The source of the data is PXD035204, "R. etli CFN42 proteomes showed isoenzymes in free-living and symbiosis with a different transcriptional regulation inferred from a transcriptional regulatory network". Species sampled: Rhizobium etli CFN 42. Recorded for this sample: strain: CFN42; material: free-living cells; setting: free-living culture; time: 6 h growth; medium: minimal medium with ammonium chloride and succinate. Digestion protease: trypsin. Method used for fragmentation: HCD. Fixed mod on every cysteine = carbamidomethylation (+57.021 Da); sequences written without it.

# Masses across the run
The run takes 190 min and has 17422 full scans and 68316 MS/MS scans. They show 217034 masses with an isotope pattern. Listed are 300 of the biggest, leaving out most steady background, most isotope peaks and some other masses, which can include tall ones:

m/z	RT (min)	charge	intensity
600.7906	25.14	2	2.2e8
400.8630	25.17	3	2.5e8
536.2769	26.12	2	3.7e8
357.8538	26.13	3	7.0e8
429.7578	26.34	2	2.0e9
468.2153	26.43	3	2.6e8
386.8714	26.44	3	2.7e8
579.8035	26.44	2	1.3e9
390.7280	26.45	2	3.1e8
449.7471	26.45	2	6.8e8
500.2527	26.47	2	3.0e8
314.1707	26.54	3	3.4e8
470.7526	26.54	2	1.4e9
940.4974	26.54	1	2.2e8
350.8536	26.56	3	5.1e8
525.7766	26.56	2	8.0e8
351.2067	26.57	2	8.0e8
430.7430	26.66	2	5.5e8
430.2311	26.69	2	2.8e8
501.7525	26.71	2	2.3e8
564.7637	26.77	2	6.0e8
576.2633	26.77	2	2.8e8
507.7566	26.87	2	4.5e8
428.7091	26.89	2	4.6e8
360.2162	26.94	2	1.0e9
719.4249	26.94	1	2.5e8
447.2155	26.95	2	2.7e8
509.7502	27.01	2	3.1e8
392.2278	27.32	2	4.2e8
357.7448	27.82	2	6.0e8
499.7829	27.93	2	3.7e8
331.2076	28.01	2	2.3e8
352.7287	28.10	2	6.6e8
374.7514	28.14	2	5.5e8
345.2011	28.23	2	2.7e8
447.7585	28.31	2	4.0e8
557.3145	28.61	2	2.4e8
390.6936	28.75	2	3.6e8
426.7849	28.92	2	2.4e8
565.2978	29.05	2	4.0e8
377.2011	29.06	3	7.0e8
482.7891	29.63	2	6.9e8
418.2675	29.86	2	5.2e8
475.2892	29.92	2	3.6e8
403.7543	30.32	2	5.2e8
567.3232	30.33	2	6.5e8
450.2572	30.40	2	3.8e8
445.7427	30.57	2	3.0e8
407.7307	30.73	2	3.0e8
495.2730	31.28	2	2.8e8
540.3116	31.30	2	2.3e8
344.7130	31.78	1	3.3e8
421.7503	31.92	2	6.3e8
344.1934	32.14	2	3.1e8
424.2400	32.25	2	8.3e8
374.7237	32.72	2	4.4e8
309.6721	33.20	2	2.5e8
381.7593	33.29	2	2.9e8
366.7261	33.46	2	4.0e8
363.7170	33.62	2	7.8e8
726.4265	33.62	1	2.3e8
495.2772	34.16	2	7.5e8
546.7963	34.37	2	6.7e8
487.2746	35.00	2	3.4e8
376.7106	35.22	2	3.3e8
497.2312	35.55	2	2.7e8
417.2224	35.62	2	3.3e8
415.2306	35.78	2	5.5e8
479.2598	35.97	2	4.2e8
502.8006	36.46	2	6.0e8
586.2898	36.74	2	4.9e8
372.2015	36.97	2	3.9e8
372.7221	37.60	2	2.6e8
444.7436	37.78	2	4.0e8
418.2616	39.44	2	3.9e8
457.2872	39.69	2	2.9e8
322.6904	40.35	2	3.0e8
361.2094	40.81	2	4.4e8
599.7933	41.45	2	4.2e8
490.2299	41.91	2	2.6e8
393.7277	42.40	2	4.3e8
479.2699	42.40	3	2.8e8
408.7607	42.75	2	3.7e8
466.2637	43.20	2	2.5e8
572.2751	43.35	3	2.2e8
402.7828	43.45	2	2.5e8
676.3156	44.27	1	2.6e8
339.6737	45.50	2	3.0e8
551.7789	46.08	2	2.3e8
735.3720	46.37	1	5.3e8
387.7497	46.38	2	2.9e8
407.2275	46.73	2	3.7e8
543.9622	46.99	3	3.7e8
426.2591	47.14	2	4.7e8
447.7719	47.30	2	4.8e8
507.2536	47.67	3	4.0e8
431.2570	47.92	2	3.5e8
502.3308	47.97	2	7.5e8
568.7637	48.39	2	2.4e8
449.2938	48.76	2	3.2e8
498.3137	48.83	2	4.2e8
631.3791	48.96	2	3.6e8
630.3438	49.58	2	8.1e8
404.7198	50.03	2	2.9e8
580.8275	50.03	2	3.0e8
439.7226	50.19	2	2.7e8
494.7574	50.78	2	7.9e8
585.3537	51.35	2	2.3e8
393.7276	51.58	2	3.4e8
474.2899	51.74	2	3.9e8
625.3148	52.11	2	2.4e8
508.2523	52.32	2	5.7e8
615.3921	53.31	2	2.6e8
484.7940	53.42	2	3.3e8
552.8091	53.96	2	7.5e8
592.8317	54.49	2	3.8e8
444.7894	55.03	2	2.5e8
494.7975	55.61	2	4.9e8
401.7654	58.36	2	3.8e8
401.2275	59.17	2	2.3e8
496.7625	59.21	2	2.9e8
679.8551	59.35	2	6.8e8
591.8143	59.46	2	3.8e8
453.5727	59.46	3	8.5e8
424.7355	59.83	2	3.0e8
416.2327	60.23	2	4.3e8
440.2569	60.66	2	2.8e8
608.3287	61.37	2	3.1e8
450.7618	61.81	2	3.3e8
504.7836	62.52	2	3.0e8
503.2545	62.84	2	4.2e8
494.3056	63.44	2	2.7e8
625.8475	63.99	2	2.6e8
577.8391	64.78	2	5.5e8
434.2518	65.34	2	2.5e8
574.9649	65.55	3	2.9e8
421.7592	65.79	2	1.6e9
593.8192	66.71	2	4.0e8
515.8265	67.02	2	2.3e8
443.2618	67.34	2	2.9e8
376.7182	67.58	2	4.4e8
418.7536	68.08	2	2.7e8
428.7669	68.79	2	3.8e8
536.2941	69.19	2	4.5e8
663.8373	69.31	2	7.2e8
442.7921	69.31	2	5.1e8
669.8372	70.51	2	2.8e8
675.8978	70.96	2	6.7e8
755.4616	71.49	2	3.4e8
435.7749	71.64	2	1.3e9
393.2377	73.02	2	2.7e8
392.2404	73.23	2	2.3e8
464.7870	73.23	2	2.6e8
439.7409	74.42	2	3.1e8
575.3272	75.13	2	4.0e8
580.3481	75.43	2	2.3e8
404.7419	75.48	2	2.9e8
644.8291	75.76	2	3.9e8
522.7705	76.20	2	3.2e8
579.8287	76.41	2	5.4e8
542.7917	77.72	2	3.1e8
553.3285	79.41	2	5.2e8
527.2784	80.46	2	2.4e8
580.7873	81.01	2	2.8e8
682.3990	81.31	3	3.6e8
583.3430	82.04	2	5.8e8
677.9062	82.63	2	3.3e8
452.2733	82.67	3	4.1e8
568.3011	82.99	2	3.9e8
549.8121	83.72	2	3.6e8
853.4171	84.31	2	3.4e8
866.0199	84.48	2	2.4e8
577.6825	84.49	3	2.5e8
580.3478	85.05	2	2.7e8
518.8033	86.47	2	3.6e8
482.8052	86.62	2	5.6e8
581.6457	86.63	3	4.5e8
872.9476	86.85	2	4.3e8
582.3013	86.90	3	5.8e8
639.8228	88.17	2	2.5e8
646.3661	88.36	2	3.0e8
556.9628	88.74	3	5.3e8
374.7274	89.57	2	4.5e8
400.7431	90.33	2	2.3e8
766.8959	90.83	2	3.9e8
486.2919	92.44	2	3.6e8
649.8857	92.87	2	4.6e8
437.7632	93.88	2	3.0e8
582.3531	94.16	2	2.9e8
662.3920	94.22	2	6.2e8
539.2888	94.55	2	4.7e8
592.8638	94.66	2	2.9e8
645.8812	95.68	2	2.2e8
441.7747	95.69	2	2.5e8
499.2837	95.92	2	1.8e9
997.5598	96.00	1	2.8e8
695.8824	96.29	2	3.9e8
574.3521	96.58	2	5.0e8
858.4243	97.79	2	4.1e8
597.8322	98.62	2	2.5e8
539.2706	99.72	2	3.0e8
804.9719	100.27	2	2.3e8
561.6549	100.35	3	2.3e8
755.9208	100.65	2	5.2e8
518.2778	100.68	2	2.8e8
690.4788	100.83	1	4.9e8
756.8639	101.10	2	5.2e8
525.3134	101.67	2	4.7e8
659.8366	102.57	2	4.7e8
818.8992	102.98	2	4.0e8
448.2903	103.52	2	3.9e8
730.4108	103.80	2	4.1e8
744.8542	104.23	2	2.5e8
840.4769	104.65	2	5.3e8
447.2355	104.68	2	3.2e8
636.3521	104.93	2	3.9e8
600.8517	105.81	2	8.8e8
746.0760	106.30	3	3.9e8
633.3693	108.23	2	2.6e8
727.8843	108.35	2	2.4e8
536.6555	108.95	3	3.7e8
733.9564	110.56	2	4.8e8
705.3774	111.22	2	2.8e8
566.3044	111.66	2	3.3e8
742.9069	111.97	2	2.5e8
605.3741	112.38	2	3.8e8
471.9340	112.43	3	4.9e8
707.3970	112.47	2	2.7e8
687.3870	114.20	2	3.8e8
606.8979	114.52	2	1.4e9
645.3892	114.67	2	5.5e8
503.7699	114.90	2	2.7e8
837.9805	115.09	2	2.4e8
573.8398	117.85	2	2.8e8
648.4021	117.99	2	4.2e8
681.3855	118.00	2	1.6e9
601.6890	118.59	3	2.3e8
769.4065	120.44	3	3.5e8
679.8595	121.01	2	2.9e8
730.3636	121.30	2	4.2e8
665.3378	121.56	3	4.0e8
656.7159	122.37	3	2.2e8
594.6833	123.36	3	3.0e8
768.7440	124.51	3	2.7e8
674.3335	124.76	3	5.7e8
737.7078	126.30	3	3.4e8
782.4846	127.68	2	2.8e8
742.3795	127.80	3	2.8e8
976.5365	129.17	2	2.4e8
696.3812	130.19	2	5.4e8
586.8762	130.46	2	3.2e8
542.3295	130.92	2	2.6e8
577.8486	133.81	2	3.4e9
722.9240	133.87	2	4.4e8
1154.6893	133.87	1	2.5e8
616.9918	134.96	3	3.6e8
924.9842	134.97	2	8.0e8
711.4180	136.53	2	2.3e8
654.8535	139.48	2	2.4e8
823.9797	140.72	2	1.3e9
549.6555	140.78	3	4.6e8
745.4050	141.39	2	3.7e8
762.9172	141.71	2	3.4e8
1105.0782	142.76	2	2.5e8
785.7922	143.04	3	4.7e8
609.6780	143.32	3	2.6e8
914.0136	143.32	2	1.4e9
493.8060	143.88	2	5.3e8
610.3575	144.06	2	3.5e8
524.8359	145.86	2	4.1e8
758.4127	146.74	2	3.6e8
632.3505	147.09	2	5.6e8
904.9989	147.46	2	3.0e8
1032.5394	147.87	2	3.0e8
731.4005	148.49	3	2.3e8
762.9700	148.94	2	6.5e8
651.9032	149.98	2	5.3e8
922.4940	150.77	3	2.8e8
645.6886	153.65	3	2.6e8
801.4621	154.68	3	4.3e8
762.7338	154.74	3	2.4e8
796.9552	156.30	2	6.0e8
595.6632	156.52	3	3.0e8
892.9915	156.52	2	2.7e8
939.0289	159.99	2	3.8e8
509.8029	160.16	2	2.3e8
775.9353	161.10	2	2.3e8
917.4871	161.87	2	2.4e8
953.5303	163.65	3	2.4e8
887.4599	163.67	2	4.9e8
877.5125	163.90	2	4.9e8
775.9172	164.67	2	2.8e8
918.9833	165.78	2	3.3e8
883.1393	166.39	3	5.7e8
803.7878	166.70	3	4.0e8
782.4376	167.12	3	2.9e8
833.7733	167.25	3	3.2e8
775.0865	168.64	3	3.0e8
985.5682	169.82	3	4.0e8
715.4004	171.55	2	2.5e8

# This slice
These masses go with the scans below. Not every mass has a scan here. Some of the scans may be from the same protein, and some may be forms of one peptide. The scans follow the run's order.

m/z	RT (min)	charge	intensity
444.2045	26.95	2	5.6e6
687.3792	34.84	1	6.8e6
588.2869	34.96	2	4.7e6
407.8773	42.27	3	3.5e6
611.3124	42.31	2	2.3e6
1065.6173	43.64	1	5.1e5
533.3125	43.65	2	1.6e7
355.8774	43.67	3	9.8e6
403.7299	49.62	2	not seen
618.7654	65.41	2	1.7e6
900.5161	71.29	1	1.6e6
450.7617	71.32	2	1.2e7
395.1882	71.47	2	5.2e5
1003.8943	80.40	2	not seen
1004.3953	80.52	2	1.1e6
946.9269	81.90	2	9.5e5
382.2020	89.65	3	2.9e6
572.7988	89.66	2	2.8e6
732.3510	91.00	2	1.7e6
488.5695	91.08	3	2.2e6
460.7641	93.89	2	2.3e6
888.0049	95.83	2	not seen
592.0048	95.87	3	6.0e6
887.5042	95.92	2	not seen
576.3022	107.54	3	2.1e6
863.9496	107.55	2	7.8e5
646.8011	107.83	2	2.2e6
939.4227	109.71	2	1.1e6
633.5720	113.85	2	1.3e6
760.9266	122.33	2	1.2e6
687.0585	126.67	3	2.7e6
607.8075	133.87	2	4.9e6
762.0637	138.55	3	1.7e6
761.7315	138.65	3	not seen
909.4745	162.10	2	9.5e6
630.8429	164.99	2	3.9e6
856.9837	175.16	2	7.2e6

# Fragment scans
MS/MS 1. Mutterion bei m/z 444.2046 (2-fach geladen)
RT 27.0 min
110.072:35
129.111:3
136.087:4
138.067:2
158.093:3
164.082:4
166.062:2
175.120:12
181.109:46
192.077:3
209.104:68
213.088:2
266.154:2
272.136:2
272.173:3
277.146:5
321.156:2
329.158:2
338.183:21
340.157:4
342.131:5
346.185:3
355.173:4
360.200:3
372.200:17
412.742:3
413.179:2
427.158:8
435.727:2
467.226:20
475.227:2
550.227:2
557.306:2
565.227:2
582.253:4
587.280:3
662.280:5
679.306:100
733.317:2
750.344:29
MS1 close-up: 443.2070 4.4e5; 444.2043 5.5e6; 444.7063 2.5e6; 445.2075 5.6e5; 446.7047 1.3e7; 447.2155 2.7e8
Candidate peptides:
* HAPDEYR: 0.99
From: Glycosyl/methyltransferase hybrid protein (RHE_CH00755, Q2KC67)
Labelled peaks: 175.120 -> y1 +R; 338.183 -> y2 +Y; 467.226 -> y3 +E; 582.253 -> y4 +D; 679.306 -> y5 +P; 340.157 -> y5 2+; 750.344 -> y6 +A; 209.104 -> b2 +HA; 550.227 -> b5 +PDE; 158.093 -> y1-NH3; 321.156 -> y2-NH3; 565.227 -> y4-NH3; 662.280 -> y5-NH3; 733.317 -> y6-NH3; 181.109 -> a2; 213.088 -> internal PD; 342.131 -> internal PDE; 110.072 -> immonium H

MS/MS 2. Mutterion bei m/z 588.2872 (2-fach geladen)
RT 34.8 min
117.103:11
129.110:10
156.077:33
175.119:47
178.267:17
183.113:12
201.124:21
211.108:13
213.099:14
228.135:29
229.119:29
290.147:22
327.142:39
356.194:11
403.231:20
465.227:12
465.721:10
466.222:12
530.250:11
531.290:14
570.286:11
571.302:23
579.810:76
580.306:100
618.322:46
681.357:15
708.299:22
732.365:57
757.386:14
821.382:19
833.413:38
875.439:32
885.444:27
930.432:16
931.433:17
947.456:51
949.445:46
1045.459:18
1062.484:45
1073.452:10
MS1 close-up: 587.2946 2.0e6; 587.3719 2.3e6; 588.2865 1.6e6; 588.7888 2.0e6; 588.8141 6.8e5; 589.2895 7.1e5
Candidate peptides:
* LDNTNSQIDR: 0.99
From: 3-deoxy-manno-octulosonate cytidylyltransferase protein (kdsB2, Q2K5X4)
Labelled peaks: 175.119 -> y1 +R; 290.147 -> y2 +D; 403.231 -> y3 +I; 531.290 -> y4 +Q; 618.322 -> y5 +S; 732.365 -> y6 +N; 833.413 -> y7 +T; 947.456 -> y8 +N; 1062.484 -> y9 +D; 229.119 -> b2 +LD; 930.432 -> y8-NH3; 465.227 -> y8-H2O 2+; 465.721 -> y8-NH3 2+; 1045.459 -> y9-NH3; 211.108 -> b2-H2O; 201.124 -> a2; 466.222 -> y8-NH3 2+ 13C; 931.433 -> y8-NH3 13C

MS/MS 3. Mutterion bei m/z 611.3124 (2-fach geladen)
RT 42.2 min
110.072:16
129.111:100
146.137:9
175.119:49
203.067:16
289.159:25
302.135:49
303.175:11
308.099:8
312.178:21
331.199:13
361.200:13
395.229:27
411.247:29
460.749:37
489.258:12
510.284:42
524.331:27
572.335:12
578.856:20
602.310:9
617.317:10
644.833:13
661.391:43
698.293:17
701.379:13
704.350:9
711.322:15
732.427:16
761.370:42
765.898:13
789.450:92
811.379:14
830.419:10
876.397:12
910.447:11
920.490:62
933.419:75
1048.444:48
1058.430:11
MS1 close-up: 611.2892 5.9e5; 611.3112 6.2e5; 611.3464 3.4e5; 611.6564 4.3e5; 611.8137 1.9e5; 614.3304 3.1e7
Candidate peptides:
* SDVMGAHIVHR: 0.99
From: 3-deoxy-manno-octulosonate cytidylyltransferase protein (kdsB2, Q2K5X4)
Labelled peaks: 175.119 -> y1 +R; 312.178 -> y2 +H; 411.247 -> y3 +V; 524.331 -> y4 +I; 661.391 -> y5 +H; 331.199 -> y5 2+; 732.427 -> y6 +A; 789.450 -> y7 +G; 395.229 -> y7 2+; 920.490 -> y8 +M; 460.749 -> y8 2+; 510.284 -> y9 2+ +V; 203.067 -> b2 +SD; 302.135 -> b3 +V; 698.293 -> b7; 811.379 -> b8 +I; 910.447 -> b9 +V; 602.310 -> precursor-H2O 2+; 110.072 -> immonium H

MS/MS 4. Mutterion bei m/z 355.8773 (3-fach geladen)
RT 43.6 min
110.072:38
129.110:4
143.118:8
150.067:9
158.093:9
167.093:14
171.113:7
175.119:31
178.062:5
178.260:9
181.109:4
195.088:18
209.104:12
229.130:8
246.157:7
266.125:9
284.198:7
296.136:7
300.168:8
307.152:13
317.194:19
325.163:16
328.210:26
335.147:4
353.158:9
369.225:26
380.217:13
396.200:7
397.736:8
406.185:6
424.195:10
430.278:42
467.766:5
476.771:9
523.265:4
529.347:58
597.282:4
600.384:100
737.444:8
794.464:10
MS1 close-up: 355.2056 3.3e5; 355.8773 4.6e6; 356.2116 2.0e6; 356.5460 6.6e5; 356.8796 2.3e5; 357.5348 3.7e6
Candidate peptides:
* LGTGHAVLAAR: 0.99
From: Bifunctional protein GlmU (glmU, Q2K8G2)
Labelled peaks: 175.119 -> y1 +R; 246.157 -> y2 +A; 317.194 -> y3 +A; 430.278 -> y4 +L; 529.347 -> y5 +V; 600.384 -> y6 +A; 737.444 -> y7 +H; 369.225 -> y7 2+; 794.464 -> y8 +G; 397.736 -> y8 2+; 476.771 -> y10 2+ +GT; 171.113 -> b2 +LG; 158.093 -> y1-NH3; 229.130 -> y2-NH3; 300.168 -> y3-NH3; 467.766 -> y10-H2O 2+; 143.118 -> a2; 167.093 -> internal GH-CO; 181.109 -> internal HA-CO; 195.088 -> internal GH; 209.104 -> internal HA; 266.125 -> internal GHA; 284.198 -> internal AVL; 296.136 -> internal TGH; 353.158 -> internal GTGH; 110.072 -> immonium H

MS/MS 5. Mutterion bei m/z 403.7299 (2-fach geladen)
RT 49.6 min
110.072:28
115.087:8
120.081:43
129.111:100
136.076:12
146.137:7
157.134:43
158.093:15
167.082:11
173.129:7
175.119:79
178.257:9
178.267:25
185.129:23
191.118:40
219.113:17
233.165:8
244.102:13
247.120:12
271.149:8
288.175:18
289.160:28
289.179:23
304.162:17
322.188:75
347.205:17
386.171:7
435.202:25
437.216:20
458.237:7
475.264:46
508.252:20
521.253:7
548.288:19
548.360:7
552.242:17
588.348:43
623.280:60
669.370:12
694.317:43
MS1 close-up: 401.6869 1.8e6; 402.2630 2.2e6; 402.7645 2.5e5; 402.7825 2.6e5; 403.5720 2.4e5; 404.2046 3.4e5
Candidate peptides:
* AFIQATR: 0.95
From: Thiamine pyrimidine synthase (RHE_CH03866, Q2K3H4)
Labelled peaks: 175.119 -> y1 +R; 347.205 -> y3 +AT; 475.264 -> y4 +Q; 588.348 -> y5 +I; 219.113 -> b2 +AF; 158.093 -> y1-NH3; 458.237 -> y4-NH3; 191.118 -> a2; 120.081 -> immonium F

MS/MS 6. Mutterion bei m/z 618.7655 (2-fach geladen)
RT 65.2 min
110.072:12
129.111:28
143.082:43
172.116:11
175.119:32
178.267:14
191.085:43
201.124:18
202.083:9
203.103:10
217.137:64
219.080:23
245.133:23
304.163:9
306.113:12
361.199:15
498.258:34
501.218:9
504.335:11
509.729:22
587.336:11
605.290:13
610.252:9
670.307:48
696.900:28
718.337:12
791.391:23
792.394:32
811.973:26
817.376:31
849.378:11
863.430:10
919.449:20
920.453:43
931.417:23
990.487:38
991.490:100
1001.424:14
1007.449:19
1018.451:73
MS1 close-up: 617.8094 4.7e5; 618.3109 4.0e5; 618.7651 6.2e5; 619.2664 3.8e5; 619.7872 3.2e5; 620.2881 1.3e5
Candidate peptides:
* SMSNFGDHWR: 0.99
From: Glycosyl/methyltransferase hybrid protein (RHE_CH00755, Q2KC67)
Labelled peaks: 175.119 -> y1 +R; 361.199 -> y2 +W; 498.258 -> y3 +H; 670.307 -> y5 +GD; 817.376 -> y6 +F; 931.417 -> y7 +N; 1018.451 -> y8 +S; 509.729 -> y8 2+; 219.080 -> b2 +SM; 306.113 -> b3 +S; 1001.424 -> y8-NH3; 501.218 -> y8-NH3 2+; 191.085 -> a2; 610.252 -> precursor-NH3 2+; 110.072 -> immonium H
Probable co-eluting peptide: MLAGASVTEEAR, 2+, precursor 617.81. Ions: 245.133 -> b2; 605.290 -> y5; 791.391 -> y7; 919.449 -> y9; 990.487 -> y10

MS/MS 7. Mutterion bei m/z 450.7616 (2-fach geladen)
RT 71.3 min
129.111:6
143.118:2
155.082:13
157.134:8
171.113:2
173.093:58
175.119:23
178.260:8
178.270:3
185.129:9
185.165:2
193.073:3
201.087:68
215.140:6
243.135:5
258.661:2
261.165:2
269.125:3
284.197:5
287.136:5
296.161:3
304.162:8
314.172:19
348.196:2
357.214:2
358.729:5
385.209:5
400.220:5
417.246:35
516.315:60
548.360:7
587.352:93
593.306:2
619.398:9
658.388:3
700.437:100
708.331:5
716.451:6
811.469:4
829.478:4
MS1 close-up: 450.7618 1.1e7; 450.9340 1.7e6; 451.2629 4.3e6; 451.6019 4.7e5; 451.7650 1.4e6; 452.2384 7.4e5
Candidate peptides:
* AELAVIER: 0.99
From: Bifunctional protein GlmU (glmU, Q2K8G2)
Labelled peaks: 175.119 -> y1 +R; 304.162 -> y2 +E; 417.246 -> y3 +I; 516.315 -> y4 +V; 258.661 -> y4 2+; 587.352 -> y5 +A; 700.437 -> y6 +L; 829.478 -> y7 +E; 201.087 -> b2 +AE; 314.172 -> b3 +L; 385.209 -> b4 +A; 287.136 -> y2-NH3; 400.220 -> y3-NH3; 811.469 -> y7-H2O; 296.161 -> b3-H2O; 173.093 -> a2; 357.214 -> a4; 143.118 -> internal AV-CO; 157.134 -> internal LA-CO; 171.113 -> internal AV; 185.129 -> internal LA; 215.140 -> internal EL-CO; 243.135 -> internal EL; 284.197 -> internal LAV

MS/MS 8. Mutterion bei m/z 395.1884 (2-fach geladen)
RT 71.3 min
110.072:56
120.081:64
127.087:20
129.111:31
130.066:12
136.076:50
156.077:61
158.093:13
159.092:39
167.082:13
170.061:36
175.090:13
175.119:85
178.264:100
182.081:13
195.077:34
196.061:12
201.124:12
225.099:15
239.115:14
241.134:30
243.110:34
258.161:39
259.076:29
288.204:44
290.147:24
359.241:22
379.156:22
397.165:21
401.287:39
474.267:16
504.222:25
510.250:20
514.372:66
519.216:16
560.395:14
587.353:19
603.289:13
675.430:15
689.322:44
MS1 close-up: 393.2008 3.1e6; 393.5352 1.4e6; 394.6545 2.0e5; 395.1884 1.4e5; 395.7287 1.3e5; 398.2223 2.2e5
Candidate peptides:
* WVGGFSH: 0.75
* other: 0.25
From: Glycosyl/methyltransferase hybrid protein (RHE_CH00755, Q2KC67), if the peptide is right
Labelled peaks: 156.077 -> y1 +H; 243.110 -> y2 +S; 504.222 -> y5 +GGF; 603.289 -> y6 +V; 225.099 -> y2-H2O; 258.161 -> a2; 110.072 -> immonium H; 120.081 -> immonium F; 159.092 -> immonium W

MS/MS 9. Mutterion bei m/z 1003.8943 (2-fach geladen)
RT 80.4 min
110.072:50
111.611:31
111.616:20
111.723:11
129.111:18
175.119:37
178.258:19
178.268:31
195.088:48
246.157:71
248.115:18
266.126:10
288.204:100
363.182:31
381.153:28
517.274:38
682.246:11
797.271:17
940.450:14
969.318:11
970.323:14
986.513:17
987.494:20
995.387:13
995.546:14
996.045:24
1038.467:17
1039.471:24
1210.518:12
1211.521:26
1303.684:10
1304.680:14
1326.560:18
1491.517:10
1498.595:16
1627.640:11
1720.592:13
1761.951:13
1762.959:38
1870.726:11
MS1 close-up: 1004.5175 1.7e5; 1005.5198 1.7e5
Candidate peptides:
* HGADEGDDGDFMQDGGDIR: 0.99
From: Transcriptional regulator protein, PadR family (RHE_CH03114, Q2K5K6)
Labelled peaks: 175.119 -> y1 +R; 288.204 -> y2 +I; 517.274 -> y5 +GGD; 1038.467 -> y9; 1210.518 -> y11 +GD; 195.088 -> b2 +HG; 266.126 -> b3 +A; 381.153 -> b4 +D; 682.246 -> b7 +EGD; 797.271 -> b8 +D; 969.318 -> b10 +GD; 248.115 -> b3-H2O; 995.387 -> precursor-NH3 2+; 110.072 -> immonium H

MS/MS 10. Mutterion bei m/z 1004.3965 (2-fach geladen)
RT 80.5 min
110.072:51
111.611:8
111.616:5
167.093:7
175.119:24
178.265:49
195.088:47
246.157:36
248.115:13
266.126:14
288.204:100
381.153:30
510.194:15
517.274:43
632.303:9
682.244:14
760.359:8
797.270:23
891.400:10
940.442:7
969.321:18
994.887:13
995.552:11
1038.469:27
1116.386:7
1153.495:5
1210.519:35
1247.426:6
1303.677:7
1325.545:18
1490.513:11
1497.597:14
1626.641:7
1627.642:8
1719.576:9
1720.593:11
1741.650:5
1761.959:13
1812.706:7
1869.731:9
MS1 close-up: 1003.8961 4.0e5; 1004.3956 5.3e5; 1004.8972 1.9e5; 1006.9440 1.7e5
Candidate peptides:
* HGADEGDDGDFMQDGGDIR via the M+1 peak: 0.99
From: Transcriptional regulator protein, PadR family (RHE_CH03114, Q2K5K6)
Labelled peaks: 175.119 -> y1 +R; 288.204 -> y2 +I; 517.274 -> y5 +GGD; 632.303 -> y6 +D; 760.359 -> y7 +Q; 891.400 -> y8 +M; 1038.469 -> y9 +F; 1153.495 -> y10 +D; 1210.519 -> y11 +G; 1325.545 -> y12 +D; 1497.597 -> y14 +GD; 1626.641 -> y15 +E; 1741.650 -> y16 +D; 1812.706 -> y17 +A; 1869.731 -> y18 +G; 195.088 -> b2 +HG; 266.126 -> b3 +A; 381.153 -> b4 +D; 510.194 -> b5 +E; 682.244 -> b7 +GD; 797.270 -> b8 +D; 969.321 -> b10 +GD; 1116.386 -> b11 +F; 1247.426 -> b12 +M; 1490.513 -> b14 +QD; 1719.576 -> b17 +GGD; 248.115 -> b3-H2O; 167.093 -> a2; 994.887 -> precursor-H2O 2+; 110.072 -> immonium H; 1627.642 -> y15 13C; 1720.593 -> b17 13C

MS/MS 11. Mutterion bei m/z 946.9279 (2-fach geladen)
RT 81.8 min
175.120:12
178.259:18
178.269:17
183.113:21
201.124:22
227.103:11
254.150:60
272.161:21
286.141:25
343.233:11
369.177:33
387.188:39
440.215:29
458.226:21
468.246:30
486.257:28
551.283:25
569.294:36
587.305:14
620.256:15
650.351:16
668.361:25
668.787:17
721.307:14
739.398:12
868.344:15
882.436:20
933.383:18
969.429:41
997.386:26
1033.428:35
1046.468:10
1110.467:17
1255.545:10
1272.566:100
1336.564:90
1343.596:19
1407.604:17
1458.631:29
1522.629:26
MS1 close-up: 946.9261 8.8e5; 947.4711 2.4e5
Candidate peptides:
* VTAVDAPEIEM(ox)TGCNNR: 0.99
From: Bifunctional protein GlmU (glmU, Q2K8G2)
Labelled peaks: 175.120 -> y1 +R; 620.256 -> y5; 721.307 -> y6 +T; 868.344 -> y7 +M(ox); 997.386 -> y8 +E; 1110.467 -> y9 +I; 1336.564 -> y11 +PE; 668.787 -> y11 2+; 1407.604 -> y12 +A; 1522.629 -> y13 +D; 201.124 -> b2 +VT; 272.161 -> b3 +A; 486.257 -> b5 +VD; 933.383 -> y8-CH4SO; 1046.468 -> y9-CH4SO; 1272.566 -> y11-CH4SO; 1343.596 -> y12-CH4SO; 1458.631 -> y13-CH4SO; 183.113 -> b2-H2O; 254.150 -> b3-H2O; 468.246 -> b5-H2O; 227.103 -> internal PE; 286.141 -> internal AVD; 387.188 -> internal TAVD

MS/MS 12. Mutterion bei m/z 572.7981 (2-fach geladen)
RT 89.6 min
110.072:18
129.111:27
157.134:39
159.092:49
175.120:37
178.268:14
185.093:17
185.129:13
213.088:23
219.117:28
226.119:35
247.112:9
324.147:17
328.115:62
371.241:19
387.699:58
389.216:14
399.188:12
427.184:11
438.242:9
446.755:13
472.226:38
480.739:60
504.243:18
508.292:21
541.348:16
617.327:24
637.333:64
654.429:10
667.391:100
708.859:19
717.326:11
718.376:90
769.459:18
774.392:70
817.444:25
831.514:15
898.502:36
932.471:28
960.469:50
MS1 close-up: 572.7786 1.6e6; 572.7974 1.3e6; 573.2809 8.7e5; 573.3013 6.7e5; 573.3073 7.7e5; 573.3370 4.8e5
Candidate peptides:
* AIWHEVFSR: 0.99
From: Glycosyl/methyltransferase hybrid protein (RHE_CH00755, Q2KC67)
Labelled peaks: 175.120 -> y1 +R; 508.292 -> y4 +VFS; 637.333 -> y5 +E; 774.392 -> y6 +H; 387.699 -> y6 2+; 960.469 -> y7 +W; 480.739 -> y7 2+; 185.129 -> b2 +AI; 472.226 -> y7-NH3 2+; 718.376 -> b6-H2O; 157.134 -> a2; 324.147 -> internal WH; 110.072 -> immonium H; 159.092 -> immonium W
Probable co-eluting peptide: DPDVTIDVDR, 2+, precursor 572.78. Ions: 213.088 -> b2; 328.115 -> b3; 389.216 -> y3; 427.184 -> b4; 504.243 -> y4; 617.327 -> y5; 817.444 -> y7; 932.471 -> y8

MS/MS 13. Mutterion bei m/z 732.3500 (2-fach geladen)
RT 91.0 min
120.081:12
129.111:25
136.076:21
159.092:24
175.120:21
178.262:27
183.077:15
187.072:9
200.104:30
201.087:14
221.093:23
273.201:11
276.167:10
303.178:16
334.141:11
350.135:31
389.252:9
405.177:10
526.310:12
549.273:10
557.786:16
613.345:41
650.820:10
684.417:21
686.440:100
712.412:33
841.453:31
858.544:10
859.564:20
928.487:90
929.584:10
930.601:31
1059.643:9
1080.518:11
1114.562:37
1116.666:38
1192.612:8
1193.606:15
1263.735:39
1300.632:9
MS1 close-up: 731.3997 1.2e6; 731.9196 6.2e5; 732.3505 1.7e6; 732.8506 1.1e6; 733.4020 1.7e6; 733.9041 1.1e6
Candidate peptides:
* YGEWSEVSHLTR: 0.99
From: Glycosyl/methyltransferase hybrid protein (RHE_CH00755, Q2KC67)
Labelled peaks: 175.120 -> y1 +R; 276.167 -> y2 +T; 389.252 -> y3 +L; 526.310 -> y4 +H; 613.345 -> y5 +S; 712.412 -> y6 +V; 841.453 -> y7 +E; 928.487 -> y8 +S; 1114.562 -> y9 +W; 557.786 -> y9 2+; 1300.632 -> y11 +GE; 650.820 -> y11 2+; 221.093 -> b2 +YG; 350.135 -> b3 +E; 549.273 -> y9-NH3 2+; 187.072 -> internal GE; 136.076 -> immonium Y; 159.092 -> immonium W

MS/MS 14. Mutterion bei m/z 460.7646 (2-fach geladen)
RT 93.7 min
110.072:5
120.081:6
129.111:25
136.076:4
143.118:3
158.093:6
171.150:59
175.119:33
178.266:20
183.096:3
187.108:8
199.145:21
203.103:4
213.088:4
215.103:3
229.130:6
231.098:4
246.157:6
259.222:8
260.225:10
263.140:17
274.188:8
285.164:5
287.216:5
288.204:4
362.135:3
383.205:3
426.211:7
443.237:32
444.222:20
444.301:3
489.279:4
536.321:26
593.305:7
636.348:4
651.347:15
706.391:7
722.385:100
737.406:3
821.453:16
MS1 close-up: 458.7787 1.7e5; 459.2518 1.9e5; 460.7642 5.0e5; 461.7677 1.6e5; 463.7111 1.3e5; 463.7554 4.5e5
Candidate peptides:
* VVADFTLR: 0.99
From: Glycosyl/methyltransferase hybrid protein (RHE_CH00755, Q2KC67)
Labelled peaks: 175.119 -> y1 +R; 288.204 -> y2 +L; 536.321 -> y4 +FT; 651.347 -> y5 +D; 722.385 -> y6 +A; 821.453 -> y7 +V; 199.145 -> b2 +VV; 158.093 -> y1-NH3; 171.150 -> a2; 120.081 -> immonium F

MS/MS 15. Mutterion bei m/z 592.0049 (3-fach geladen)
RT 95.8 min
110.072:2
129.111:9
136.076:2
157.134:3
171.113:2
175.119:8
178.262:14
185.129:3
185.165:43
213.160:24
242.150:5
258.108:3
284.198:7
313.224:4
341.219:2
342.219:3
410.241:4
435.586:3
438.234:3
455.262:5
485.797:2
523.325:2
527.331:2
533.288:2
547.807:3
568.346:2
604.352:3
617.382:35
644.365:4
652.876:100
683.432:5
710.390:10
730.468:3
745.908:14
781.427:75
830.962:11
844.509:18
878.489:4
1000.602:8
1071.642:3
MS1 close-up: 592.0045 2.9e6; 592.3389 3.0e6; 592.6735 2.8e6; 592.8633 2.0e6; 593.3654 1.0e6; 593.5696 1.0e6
Candidate peptides:
* IVAADPLAQPDRPALAR: 0.99
From: Hypothetical conserved protein (RHE_CH03886, Q2K3F4)
Labelled peaks: 175.119 -> y1 +R; 527.331 -> y5; 683.432 -> y6 +R; 342.219 -> y6 2+; 547.807 -> y10 2+; 604.352 -> y11 2+ +L; 652.876 -> y12 2+ +P; 710.390 -> y13 2+ +D; 745.908 -> y14 2+ +A; 781.427 -> y15 2+ +A; 830.962 -> y16 2+ +V; 213.160 -> b2 +IV; 284.198 -> b3 +A; 878.489 -> y8-NH3; 644.365 -> y12-NH3 2+; 185.165 -> a2; 157.134 -> internal LA-CO; 171.113 -> internal VA; 185.129 -> internal LA; 242.150 -> internal VAA; 258.108 -> internal AAD; 410.241 -> internal PLAQ

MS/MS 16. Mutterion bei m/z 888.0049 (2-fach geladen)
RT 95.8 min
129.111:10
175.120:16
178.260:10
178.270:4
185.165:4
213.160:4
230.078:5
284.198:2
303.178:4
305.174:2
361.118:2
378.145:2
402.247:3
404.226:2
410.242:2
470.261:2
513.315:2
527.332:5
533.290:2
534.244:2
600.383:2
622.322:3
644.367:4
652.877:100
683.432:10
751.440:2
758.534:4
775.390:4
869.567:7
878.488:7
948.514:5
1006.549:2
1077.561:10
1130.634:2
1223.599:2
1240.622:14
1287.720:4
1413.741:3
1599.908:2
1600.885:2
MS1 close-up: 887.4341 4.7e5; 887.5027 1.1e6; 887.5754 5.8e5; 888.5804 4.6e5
Candidate peptides:
* IVAADPLAQPDRPALAR via the M+1 peak: 0.90
From: Hypothetical conserved protein (RHE_CH03886, Q2K3F4)
Labelled peaks: 175.120 -> y1 +R; 527.332 -> y5; 683.432 -> y6 +R; 652.877 -> y12 2+; 213.160 -> b2 +IV; 284.198 -> b3 +A; 470.261 -> b5 +AD; 751.440 -> b8 +PLA; 1006.549 -> y9-NH3; 1287.720 -> y12-NH3; 644.367 -> y12-NH3 2+; 185.165 -> a2; 410.242 -> internal PLAQ; 622.322 -> internal PLAQPD

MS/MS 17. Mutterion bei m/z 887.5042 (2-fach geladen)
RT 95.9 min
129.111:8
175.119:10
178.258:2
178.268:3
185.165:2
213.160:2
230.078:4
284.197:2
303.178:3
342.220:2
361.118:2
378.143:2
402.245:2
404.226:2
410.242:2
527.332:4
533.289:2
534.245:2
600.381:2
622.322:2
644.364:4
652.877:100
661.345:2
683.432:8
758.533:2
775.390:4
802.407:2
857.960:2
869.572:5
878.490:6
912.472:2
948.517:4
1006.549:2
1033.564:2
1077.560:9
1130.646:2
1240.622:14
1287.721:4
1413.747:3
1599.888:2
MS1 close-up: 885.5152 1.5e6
Same neutral mass as scan 15, at another charge and at about the same time. Recurring here: scan 15's b2, b3, y1, y5, y6 and y12 2+.
Candidate peptides:
* IVAADPLAQPDRPALAR: 0.90
From: Hypothetical conserved protein (RHE_CH03886, Q2K3F4)
Labelled peaks: 175.119 -> y1 +R; 527.332 -> y5; 683.432 -> y6 +R; 652.877 -> y12 2+; 213.160 -> b2 +IV; 284.197 -> b3 +A; 1599.888 -> b16; 1006.549 -> y9-NH3; 1287.721 -> y12-NH3; 644.364 -> y12-NH3 2+; 185.165 -> a2; 410.242 -> internal PLAQ; 622.322 -> internal PLAQPD

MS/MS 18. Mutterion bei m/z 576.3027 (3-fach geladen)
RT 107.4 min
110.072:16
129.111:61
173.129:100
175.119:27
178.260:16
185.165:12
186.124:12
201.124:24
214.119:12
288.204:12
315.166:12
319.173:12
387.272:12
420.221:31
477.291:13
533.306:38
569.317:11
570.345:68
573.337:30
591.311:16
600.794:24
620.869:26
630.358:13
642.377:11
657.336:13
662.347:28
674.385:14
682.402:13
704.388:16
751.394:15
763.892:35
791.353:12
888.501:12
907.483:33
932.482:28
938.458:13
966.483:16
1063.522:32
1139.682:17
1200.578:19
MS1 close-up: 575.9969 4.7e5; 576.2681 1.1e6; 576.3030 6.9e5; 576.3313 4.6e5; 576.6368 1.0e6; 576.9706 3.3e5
Candidate peptides:
* SINVIHMGNVELTSGR: 0.99
From: Hypothetical conserved protein (RHE_CH03886, Q2K3F4)
Labelled peaks: 175.119 -> y1 +R; 319.173 -> y3 +SG; 420.221 -> y4 +T; 533.306 -> y5 +L; 662.347 -> y6 +E; 932.482 -> y9 +GNV; 1063.522 -> y10 +M; 1200.578 -> y11 +H; 600.794 -> y11 2+; 657.336 -> y12 2+ +I; 763.892 -> y14 2+ +NV; 201.124 -> b2 +SI; 315.166 -> b3 +N; 966.483 -> b9; 173.129 -> a2; 186.124 -> internal NV-CO; 214.119 -> internal NV; 110.072 -> immonium H

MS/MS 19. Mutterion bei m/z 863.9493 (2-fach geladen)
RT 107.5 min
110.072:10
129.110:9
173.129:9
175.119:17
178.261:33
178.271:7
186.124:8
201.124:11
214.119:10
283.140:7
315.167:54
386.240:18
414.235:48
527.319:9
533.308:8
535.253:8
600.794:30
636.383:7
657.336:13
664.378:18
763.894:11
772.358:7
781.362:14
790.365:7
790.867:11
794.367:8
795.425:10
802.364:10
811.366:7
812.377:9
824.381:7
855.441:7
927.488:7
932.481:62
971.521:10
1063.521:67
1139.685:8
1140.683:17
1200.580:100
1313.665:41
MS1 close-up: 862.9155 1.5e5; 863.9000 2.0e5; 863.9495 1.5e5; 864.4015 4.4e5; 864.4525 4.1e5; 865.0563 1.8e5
Same neutral mass as scan 18, at another charge and at about the same time. The peaks in common include scan 18's y1, y5, y9, y10, y11, y11 2+, y12 2+ and y14 2+.
Candidate peptides:
* SINVIHMGNVELTSGR: 0.99
From: Hypothetical conserved protein (RHE_CH03886, Q2K3F4)
Labelled peaks: 175.119 -> y1 +R; 533.308 -> y5; 932.481 -> y9; 1063.521 -> y10 +M; 1200.580 -> y11 +H; 600.794 -> y11 2+; 1313.665 -> y12 +I; 657.336 -> y12 2+; 763.894 -> y14 2+ +NV; 201.124 -> b2 +SI; 315.167 -> b3 +N; 414.235 -> b4 +V; 527.319 -> b5 +I; 664.378 -> b6 +H; 795.425 -> b7 +M; 173.129 -> a2; 386.240 -> a4; 636.383 -> a6; 855.441 -> precursor-NH3 2+; 186.124 -> internal NV-CO; 214.119 -> internal NV; 110.072 -> immonium H

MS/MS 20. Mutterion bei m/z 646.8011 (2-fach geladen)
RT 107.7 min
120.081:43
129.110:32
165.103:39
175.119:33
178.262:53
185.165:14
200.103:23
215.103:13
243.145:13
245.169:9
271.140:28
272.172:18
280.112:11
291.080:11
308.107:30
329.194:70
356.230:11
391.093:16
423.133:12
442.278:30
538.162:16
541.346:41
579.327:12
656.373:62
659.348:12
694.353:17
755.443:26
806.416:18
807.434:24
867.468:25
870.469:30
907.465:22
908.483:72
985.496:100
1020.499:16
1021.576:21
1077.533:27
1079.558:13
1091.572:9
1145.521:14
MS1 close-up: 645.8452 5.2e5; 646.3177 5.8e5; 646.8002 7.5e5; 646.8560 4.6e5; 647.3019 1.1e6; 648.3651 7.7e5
Candidate peptides:
* FCDDVDVLPGR: 0.99
From: Glycosyl/methyltransferase hybrid protein (RHE_CH00755, Q2KC67)
Labelled peaks: 175.119 -> y1 +R; 329.194 -> y3 +PG; 442.278 -> y4 +L; 541.346 -> y5 +V; 656.373 -> y6 +D; 755.443 -> y7 +V; 870.469 -> y8 +D; 985.496 -> y9 +D; 1145.521 -> y10 +C; 308.107 -> b2 +FC; 423.133 -> b3 +D; 538.162 -> b4 +D; 280.112 -> a2; 215.103 -> internal DV; 391.093 -> internal CDD; 120.081 -> immonium F

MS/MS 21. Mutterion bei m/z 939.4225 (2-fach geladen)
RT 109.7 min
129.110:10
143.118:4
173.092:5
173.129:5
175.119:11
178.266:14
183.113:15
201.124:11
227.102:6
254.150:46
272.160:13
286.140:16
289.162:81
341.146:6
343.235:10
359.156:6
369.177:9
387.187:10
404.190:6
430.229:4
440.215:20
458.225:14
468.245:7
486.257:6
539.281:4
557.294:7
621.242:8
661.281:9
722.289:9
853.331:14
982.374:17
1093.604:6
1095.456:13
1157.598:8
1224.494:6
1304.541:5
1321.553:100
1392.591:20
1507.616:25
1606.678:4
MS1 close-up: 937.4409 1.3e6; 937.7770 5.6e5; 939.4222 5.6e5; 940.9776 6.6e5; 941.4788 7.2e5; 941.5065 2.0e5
Relative to scan 11, this peptide measures about 15.01 Da lighter. Shared peaks include that scan's b2, b3, b5 and y1. Moved by the same mass, divided by the ion's charge: that scan's y7 to 853.331, y8 to 982.374, y9 to 1095.456, y11 to 1321.553, y11 2+ to 661.281.
Candidate peptides:
* VTAVDAPEIEMTGCN(deam)NR: 0.98
From: Bifunctional protein GlmU (glmU, Q2K8G2)
Labelled peaks: 175.119 -> y1 +R; 289.162 -> y2 +N; 404.190 -> y3 +N(deam); 621.242 -> y5 +GC; 722.289 -> y6 +T; 853.331 -> y7 +M; 982.374 -> y8 +E; 1095.456 -> y9 +I; 1224.494 -> y10 +E; 1321.553 -> y11 +P; 661.281 -> y11 2+; 1392.591 -> y12 +A; 1507.616 -> y13 +D; 1606.678 -> y14 +V; 201.124 -> b2 +VT; 272.160 -> b3 +A; 486.257 -> b5 +VD; 557.294 -> b6 +A; 183.113 -> b2-H2O; 254.150 -> b3-H2O; 468.245 -> b5-H2O; 539.281 -> b6-H2O; 173.129 -> a2; 173.092 -> internal TA; 227.102 -> internal PE; 286.140 -> internal AVD; 387.187 -> internal TAVD

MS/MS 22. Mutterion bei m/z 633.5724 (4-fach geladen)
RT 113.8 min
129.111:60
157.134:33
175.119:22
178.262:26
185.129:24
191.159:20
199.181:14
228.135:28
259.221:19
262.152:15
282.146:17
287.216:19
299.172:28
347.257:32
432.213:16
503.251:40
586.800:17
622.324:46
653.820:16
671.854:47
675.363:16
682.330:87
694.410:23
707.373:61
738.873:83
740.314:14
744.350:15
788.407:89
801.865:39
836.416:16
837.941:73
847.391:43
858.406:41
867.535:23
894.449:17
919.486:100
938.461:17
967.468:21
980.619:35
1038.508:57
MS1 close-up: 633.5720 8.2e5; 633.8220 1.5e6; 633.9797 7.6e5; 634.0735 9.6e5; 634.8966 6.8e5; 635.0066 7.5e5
Candidate peptides:
* QGLAEGSDVVVIGFHTDRPTGYGR: 0.60
* QGLADGSDIVVIGFHTDRPTGYGR: 0.30
More than one peptide fits the precursor and some of the fragments.
From: Bifunctional protein GlmU (glmU, Q2K8G2), if the peptide is right
Labelled peaks (best match): 175.119 -> y1 +R; 653.820 -> y11 2+; 682.330 -> y12 2+ +G; 738.873 -> y13 2+ +I; 788.407 -> y14 2+ +V; 837.941 -> y15 2+ +V; 299.172 -> b3 +QGL; 282.146 -> b3-NH3; 938.461 -> b10-H2O; 1038.508 -> b11-NH3

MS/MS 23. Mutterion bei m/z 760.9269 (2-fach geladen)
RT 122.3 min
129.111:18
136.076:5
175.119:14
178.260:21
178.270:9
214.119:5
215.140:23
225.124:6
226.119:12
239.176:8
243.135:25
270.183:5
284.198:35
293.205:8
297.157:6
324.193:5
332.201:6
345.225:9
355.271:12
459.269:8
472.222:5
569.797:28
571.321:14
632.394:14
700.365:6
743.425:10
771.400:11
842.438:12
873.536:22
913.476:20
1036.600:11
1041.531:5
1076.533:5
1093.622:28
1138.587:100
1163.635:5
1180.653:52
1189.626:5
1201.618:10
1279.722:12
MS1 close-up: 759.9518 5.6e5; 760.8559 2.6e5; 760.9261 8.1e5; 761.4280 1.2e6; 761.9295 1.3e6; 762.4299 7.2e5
Candidate peptides:
* IGLVPQAAAEPELGR: 0.99
From: Probable iron ABC transporter, substrate-binding protein (RHE_CH03585, Q2K496)
Labelled peaks: 175.119 -> y1 +R; 345.225 -> y3 +LG; 571.321 -> y5 +PE; 700.365 -> y6 +E; 771.400 -> y7 +A; 842.438 -> y8 +A; 913.476 -> y9 +A; 1041.531 -> y10 +Q; 1138.587 -> y11 +P; 569.797 -> y11 2+; 284.198 -> b3 +IGL; 214.119 -> internal AAA; 215.140 -> internal EL-CO; 225.124 -> internal EL-H2O; 226.119 -> internal PQ; 243.135 -> internal EL; 270.183 -> internal GLV; 297.157 -> internal PQA

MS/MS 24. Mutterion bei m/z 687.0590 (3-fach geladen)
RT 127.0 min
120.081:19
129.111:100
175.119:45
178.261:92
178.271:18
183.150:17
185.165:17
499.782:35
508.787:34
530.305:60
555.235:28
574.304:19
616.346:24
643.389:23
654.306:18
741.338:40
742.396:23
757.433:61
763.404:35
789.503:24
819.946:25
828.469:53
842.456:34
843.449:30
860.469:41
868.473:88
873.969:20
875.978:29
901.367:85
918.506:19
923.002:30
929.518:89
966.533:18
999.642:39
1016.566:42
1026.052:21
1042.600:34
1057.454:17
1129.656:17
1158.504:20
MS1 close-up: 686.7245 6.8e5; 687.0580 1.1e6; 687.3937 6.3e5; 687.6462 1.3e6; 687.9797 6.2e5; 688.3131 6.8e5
Candidate peptides: not identified
A peptide near this m/z would explain some peaks: SALTCEIQTGVCSVCYGR, 3+, precursor 687.64. Ions: 175.119 -> y1; 555.235 -> y4; 654.306 -> y5; 741.338 -> y6; 901.367 -> y7; 1057.454 -> y9; 1158.504 -> y10

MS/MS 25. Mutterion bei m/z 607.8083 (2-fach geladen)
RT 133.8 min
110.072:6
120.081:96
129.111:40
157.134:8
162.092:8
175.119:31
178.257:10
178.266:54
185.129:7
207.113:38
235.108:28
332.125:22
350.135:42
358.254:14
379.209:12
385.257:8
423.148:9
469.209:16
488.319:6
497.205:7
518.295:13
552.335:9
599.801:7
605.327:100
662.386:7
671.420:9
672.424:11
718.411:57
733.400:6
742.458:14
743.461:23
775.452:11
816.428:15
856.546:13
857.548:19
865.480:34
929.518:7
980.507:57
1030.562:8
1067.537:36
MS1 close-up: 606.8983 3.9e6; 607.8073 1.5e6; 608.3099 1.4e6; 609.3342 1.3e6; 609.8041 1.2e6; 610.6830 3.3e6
Candidate peptides:
* FSDFISTLER: 0.99
From: Glycosyl/methyltransferase hybrid protein (RHE_CH00755, Q2KC67)
Labelled peaks: 175.119 -> y1 +R; 518.295 -> y4 +TLE; 605.327 -> y5 +S; 718.411 -> y6 +I; 865.480 -> y7 +F; 980.507 -> y8 +D; 1067.537 -> y9 +S; 235.108 -> b2 +FS; 350.135 -> b3 +D; 497.205 -> b4 +F; 332.125 -> b3-H2O; 207.113 -> a2; 469.209 -> a4; 120.081 -> immonium F

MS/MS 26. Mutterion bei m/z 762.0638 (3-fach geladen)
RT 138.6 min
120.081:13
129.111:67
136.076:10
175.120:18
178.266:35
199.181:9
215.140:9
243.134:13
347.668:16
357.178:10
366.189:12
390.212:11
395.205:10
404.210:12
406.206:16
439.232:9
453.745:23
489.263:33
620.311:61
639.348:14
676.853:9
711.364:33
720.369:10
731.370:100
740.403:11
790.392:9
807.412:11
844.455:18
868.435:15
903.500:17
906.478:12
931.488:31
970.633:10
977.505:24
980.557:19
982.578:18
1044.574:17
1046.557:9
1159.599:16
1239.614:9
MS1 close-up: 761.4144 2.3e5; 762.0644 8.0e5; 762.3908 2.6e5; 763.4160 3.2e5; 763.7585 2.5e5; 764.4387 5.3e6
Candidate peptides:
* RPSEHSIVAFDLSLPLDGSSR via the M+1 peak: 0.99
From: Glycosyl/methyltransferase hybrid protein (RHE_CH00755, Q2KC67)
Labelled peaks: 175.120 -> y1 +R; 406.206 -> y4 +GSS; 731.370 -> y7 +PLD; 366.189 -> y7 2+; 844.455 -> y8 +L; 931.488 -> y9 +S; 1044.574 -> y10 +L; 1159.599 -> y11 +D; 347.668 -> b6 2+; 807.412 -> b7 +I; 404.210 -> b7 2+; 906.478 -> b8 +V; 453.745 -> b8 2+; 489.263 -> b9 2+ +A; 1239.614 -> b11 +FD; 620.311 -> b11 2+; 676.853 -> b12 2+ +L; 720.369 -> b13 2+ +S; 790.392 -> b7-NH3; 395.205 -> b7-H2O 2+; 711.364 -> b13-H2O 2+; 120.081 -> immonium F

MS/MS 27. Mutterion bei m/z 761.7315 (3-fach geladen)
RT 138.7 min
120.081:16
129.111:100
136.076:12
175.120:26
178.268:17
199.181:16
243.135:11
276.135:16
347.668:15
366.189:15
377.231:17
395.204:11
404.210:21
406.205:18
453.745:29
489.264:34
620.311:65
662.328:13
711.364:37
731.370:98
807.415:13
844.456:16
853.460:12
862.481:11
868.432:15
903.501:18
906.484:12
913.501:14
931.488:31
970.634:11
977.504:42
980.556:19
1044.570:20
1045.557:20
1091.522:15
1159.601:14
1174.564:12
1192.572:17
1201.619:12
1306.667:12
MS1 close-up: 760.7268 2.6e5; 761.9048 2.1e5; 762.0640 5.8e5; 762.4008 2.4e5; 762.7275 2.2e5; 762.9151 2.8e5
Candidate peptides:
* RPSEHSIVAFDLSLPLDGSSR: 0.99
From: Glycosyl/methyltransferase hybrid protein (RHE_CH00755, Q2KC67)
Labelled peaks: 175.120 -> y1 +R; 406.205 -> y4 +GSS; 731.370 -> y7 +PLD; 366.189 -> y7 2+; 844.456 -> y8 +L; 931.488 -> y9 +S; 1044.570 -> y10 +L; 1159.601 -> y11 +D; 1306.667 -> y12 +F; 347.668 -> b6 2+; 807.415 -> b7 +I; 404.210 -> b7 2+; 906.484 -> b8 +V; 453.745 -> b8 2+; 489.264 -> b9 2+ +A; 620.311 -> b11 2+ +FD; 395.204 -> b7-H2O 2+; 711.364 -> b13-H2O 2+; 120.081 -> immonium F

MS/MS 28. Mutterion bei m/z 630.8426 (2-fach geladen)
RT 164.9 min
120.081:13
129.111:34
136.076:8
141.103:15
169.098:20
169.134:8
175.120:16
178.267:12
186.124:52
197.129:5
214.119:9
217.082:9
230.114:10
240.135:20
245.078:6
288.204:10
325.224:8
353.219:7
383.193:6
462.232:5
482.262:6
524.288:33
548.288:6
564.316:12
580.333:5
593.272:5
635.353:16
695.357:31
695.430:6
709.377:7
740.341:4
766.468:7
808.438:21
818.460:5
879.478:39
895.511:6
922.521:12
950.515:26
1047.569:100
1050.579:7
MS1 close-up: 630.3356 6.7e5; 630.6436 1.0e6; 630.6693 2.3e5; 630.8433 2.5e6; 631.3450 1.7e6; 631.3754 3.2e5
Candidate peptides:
* NVPAAIFEMLR: 0.99
From: Glycosyl/methyltransferase hybrid protein (RHE_CH00755, Q2KC67)
Labelled peaks: 175.120 -> y1 +R; 288.204 -> y2 +L; 548.288 -> y4 +EM; 695.357 -> y5 +F; 808.438 -> y6 +I; 879.478 -> y7 +A; 950.515 -> y8 +A; 1047.569 -> y9 +P; 524.288 -> y9 2+; 214.119 -> b2 +NV; 186.124 -> a2; 141.103 -> internal PA-CO; 169.098 -> internal PA; 169.134 -> internal VP-CO; 197.129 -> internal VP; 240.135 -> internal PAA; 353.219 -> internal PAAI; 120.081 -> immonium F

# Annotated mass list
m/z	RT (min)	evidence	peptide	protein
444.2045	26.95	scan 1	HAPDEYR	Glycosyl/methyltransferase hybrid protein (Q2KC67)
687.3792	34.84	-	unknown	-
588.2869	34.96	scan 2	LDNTNSQIDR	kdsB2
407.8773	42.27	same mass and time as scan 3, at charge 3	SDVMGAHIVHR	kdsB2
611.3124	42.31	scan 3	SDVMGAHIVHR	kdsB2
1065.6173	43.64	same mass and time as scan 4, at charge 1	LGTGHAVLAAR	glmU
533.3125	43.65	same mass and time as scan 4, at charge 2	LGTGHAVLAAR	glmU
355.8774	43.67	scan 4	LGTGHAVLAAR	glmU
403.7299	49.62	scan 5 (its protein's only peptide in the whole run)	AFIQATR	Thiamine pyrimidine synthase (Q2K3H4) (rests on one peptide)
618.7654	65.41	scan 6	SMSNFGDHWR	Glycosyl/methyltransferase hybrid protein (Q2KC67)
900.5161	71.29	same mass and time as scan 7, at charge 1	AELAVIER	glmU
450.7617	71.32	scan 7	AELAVIER	glmU
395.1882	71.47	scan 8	WVGGFSH (uncertain)	Glycosyl/methyltransferase hybrid protein (Q2KC67), if the peptide is right
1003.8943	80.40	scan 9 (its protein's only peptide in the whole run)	HGADEGDDGDFMQDGGDIR	Transcriptional regulator protein, PadR family (Q2K5K6) (rests on one peptide)
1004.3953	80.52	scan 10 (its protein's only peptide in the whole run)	HGADEGDDGDFMQDGGDIR via the M+1 peak	Transcriptional regulator protein, PadR family (Q2K5K6) (rests on one peptide)
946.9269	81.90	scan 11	VTAVDAPEIEM(ox)TGCNNR	glmU
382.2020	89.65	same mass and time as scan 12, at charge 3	AIWHEVFSR	Glycosyl/methyltransferase hybrid protein (Q2KC67)
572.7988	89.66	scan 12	AIWHEVFSR	Glycosyl/methyltransferase hybrid protein (Q2KC67)
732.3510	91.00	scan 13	YGEWSEVSHLTR	Glycosyl/methyltransferase hybrid protein (Q2KC67)
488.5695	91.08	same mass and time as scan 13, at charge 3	YGEWSEVSHLTR	Glycosyl/methyltransferase hybrid protein (Q2KC67)
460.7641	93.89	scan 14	VVADFTLR	Glycosyl/methyltransferase hybrid protein (Q2KC67)
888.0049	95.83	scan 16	IVAADPLAQPDRPALAR via the M+1 peak	Hypothetical conserved protein (Q2K3F4)
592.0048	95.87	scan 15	IVAADPLAQPDRPALAR	Hypothetical conserved protein (Q2K3F4)
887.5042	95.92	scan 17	IVAADPLAQPDRPALAR	Hypothetical conserved protein (Q2K3F4)
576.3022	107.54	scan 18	SINVIHMGNVELTSGR	Hypothetical conserved protein (Q2K3F4)
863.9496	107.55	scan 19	SINVIHMGNVELTSGR	Hypothetical conserved protein (Q2K3F4)
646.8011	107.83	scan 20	FCDDVDVLPGR	Glycosyl/methyltransferase hybrid protein (Q2KC67)
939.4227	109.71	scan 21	VTAVDAPEIEMTGCN(deam)NR	glmU
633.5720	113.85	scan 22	QGLAEGSDVVVIGFHTDRPTGYGR (uncertain)	glmU, if the peptide is right
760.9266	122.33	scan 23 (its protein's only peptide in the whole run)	IGLVPQAAAEPELGR	Probable iron ABC transporter, substrate-binding protein (Q2K496) (rests on one peptide)
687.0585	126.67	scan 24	unknown	-
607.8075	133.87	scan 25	FSDFISTLER	Glycosyl/methyltransferase hybrid protein (Q2KC67)
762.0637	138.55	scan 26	RPSEHSIVAFDLSLPLDGSSR via the M+1 peak	Glycosyl/methyltransferase hybrid protein (Q2KC67)
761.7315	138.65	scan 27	RPSEHSIVAFDLSLPLDGSSR	Glycosyl/methyltransferase hybrid protein (Q2KC67)
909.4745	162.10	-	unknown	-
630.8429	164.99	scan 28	NVPAAIFEMLR	Glycosyl/methyltransferase hybrid protein (Q2KC67)
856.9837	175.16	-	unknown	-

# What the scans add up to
- Scans 1, 6, 12, 13, 14, 20, 25, 26, 27 and 28: 9 peptides of Glycosyl/methyltransferase hybrid protein (RHE_CH00755, Q2KC67). These scans cover residues 113-124, 205-215, 261-270, 405-425, 663-673, 741-749, 751-760, 765-771 and 782-789 of its 935 residues. Scan 8 may belong here too.
- Scans 2 and 3: 2 peptides of 3-deoxy-manno-octulosonate cytidylyltransferase protein (kdsB2, Q2K5X4). These scans cover residues 84-94 and 247-256 of its 289 residues.
- Scans 4, 7, 11 and 21: 3 peptides of Bifunctional protein GlmU (glmU, Q2K8G2). These scans cover residues 81-91 and 215-239 of its 453 residues. Scan 22 may belong here too.
- Scans 15, 16, 17, 18 and 19: 2 peptides of Hypothetical conserved protein (RHE_CH03886, Q2K3F4). These scans cover residues 52-84 of its 249 residues.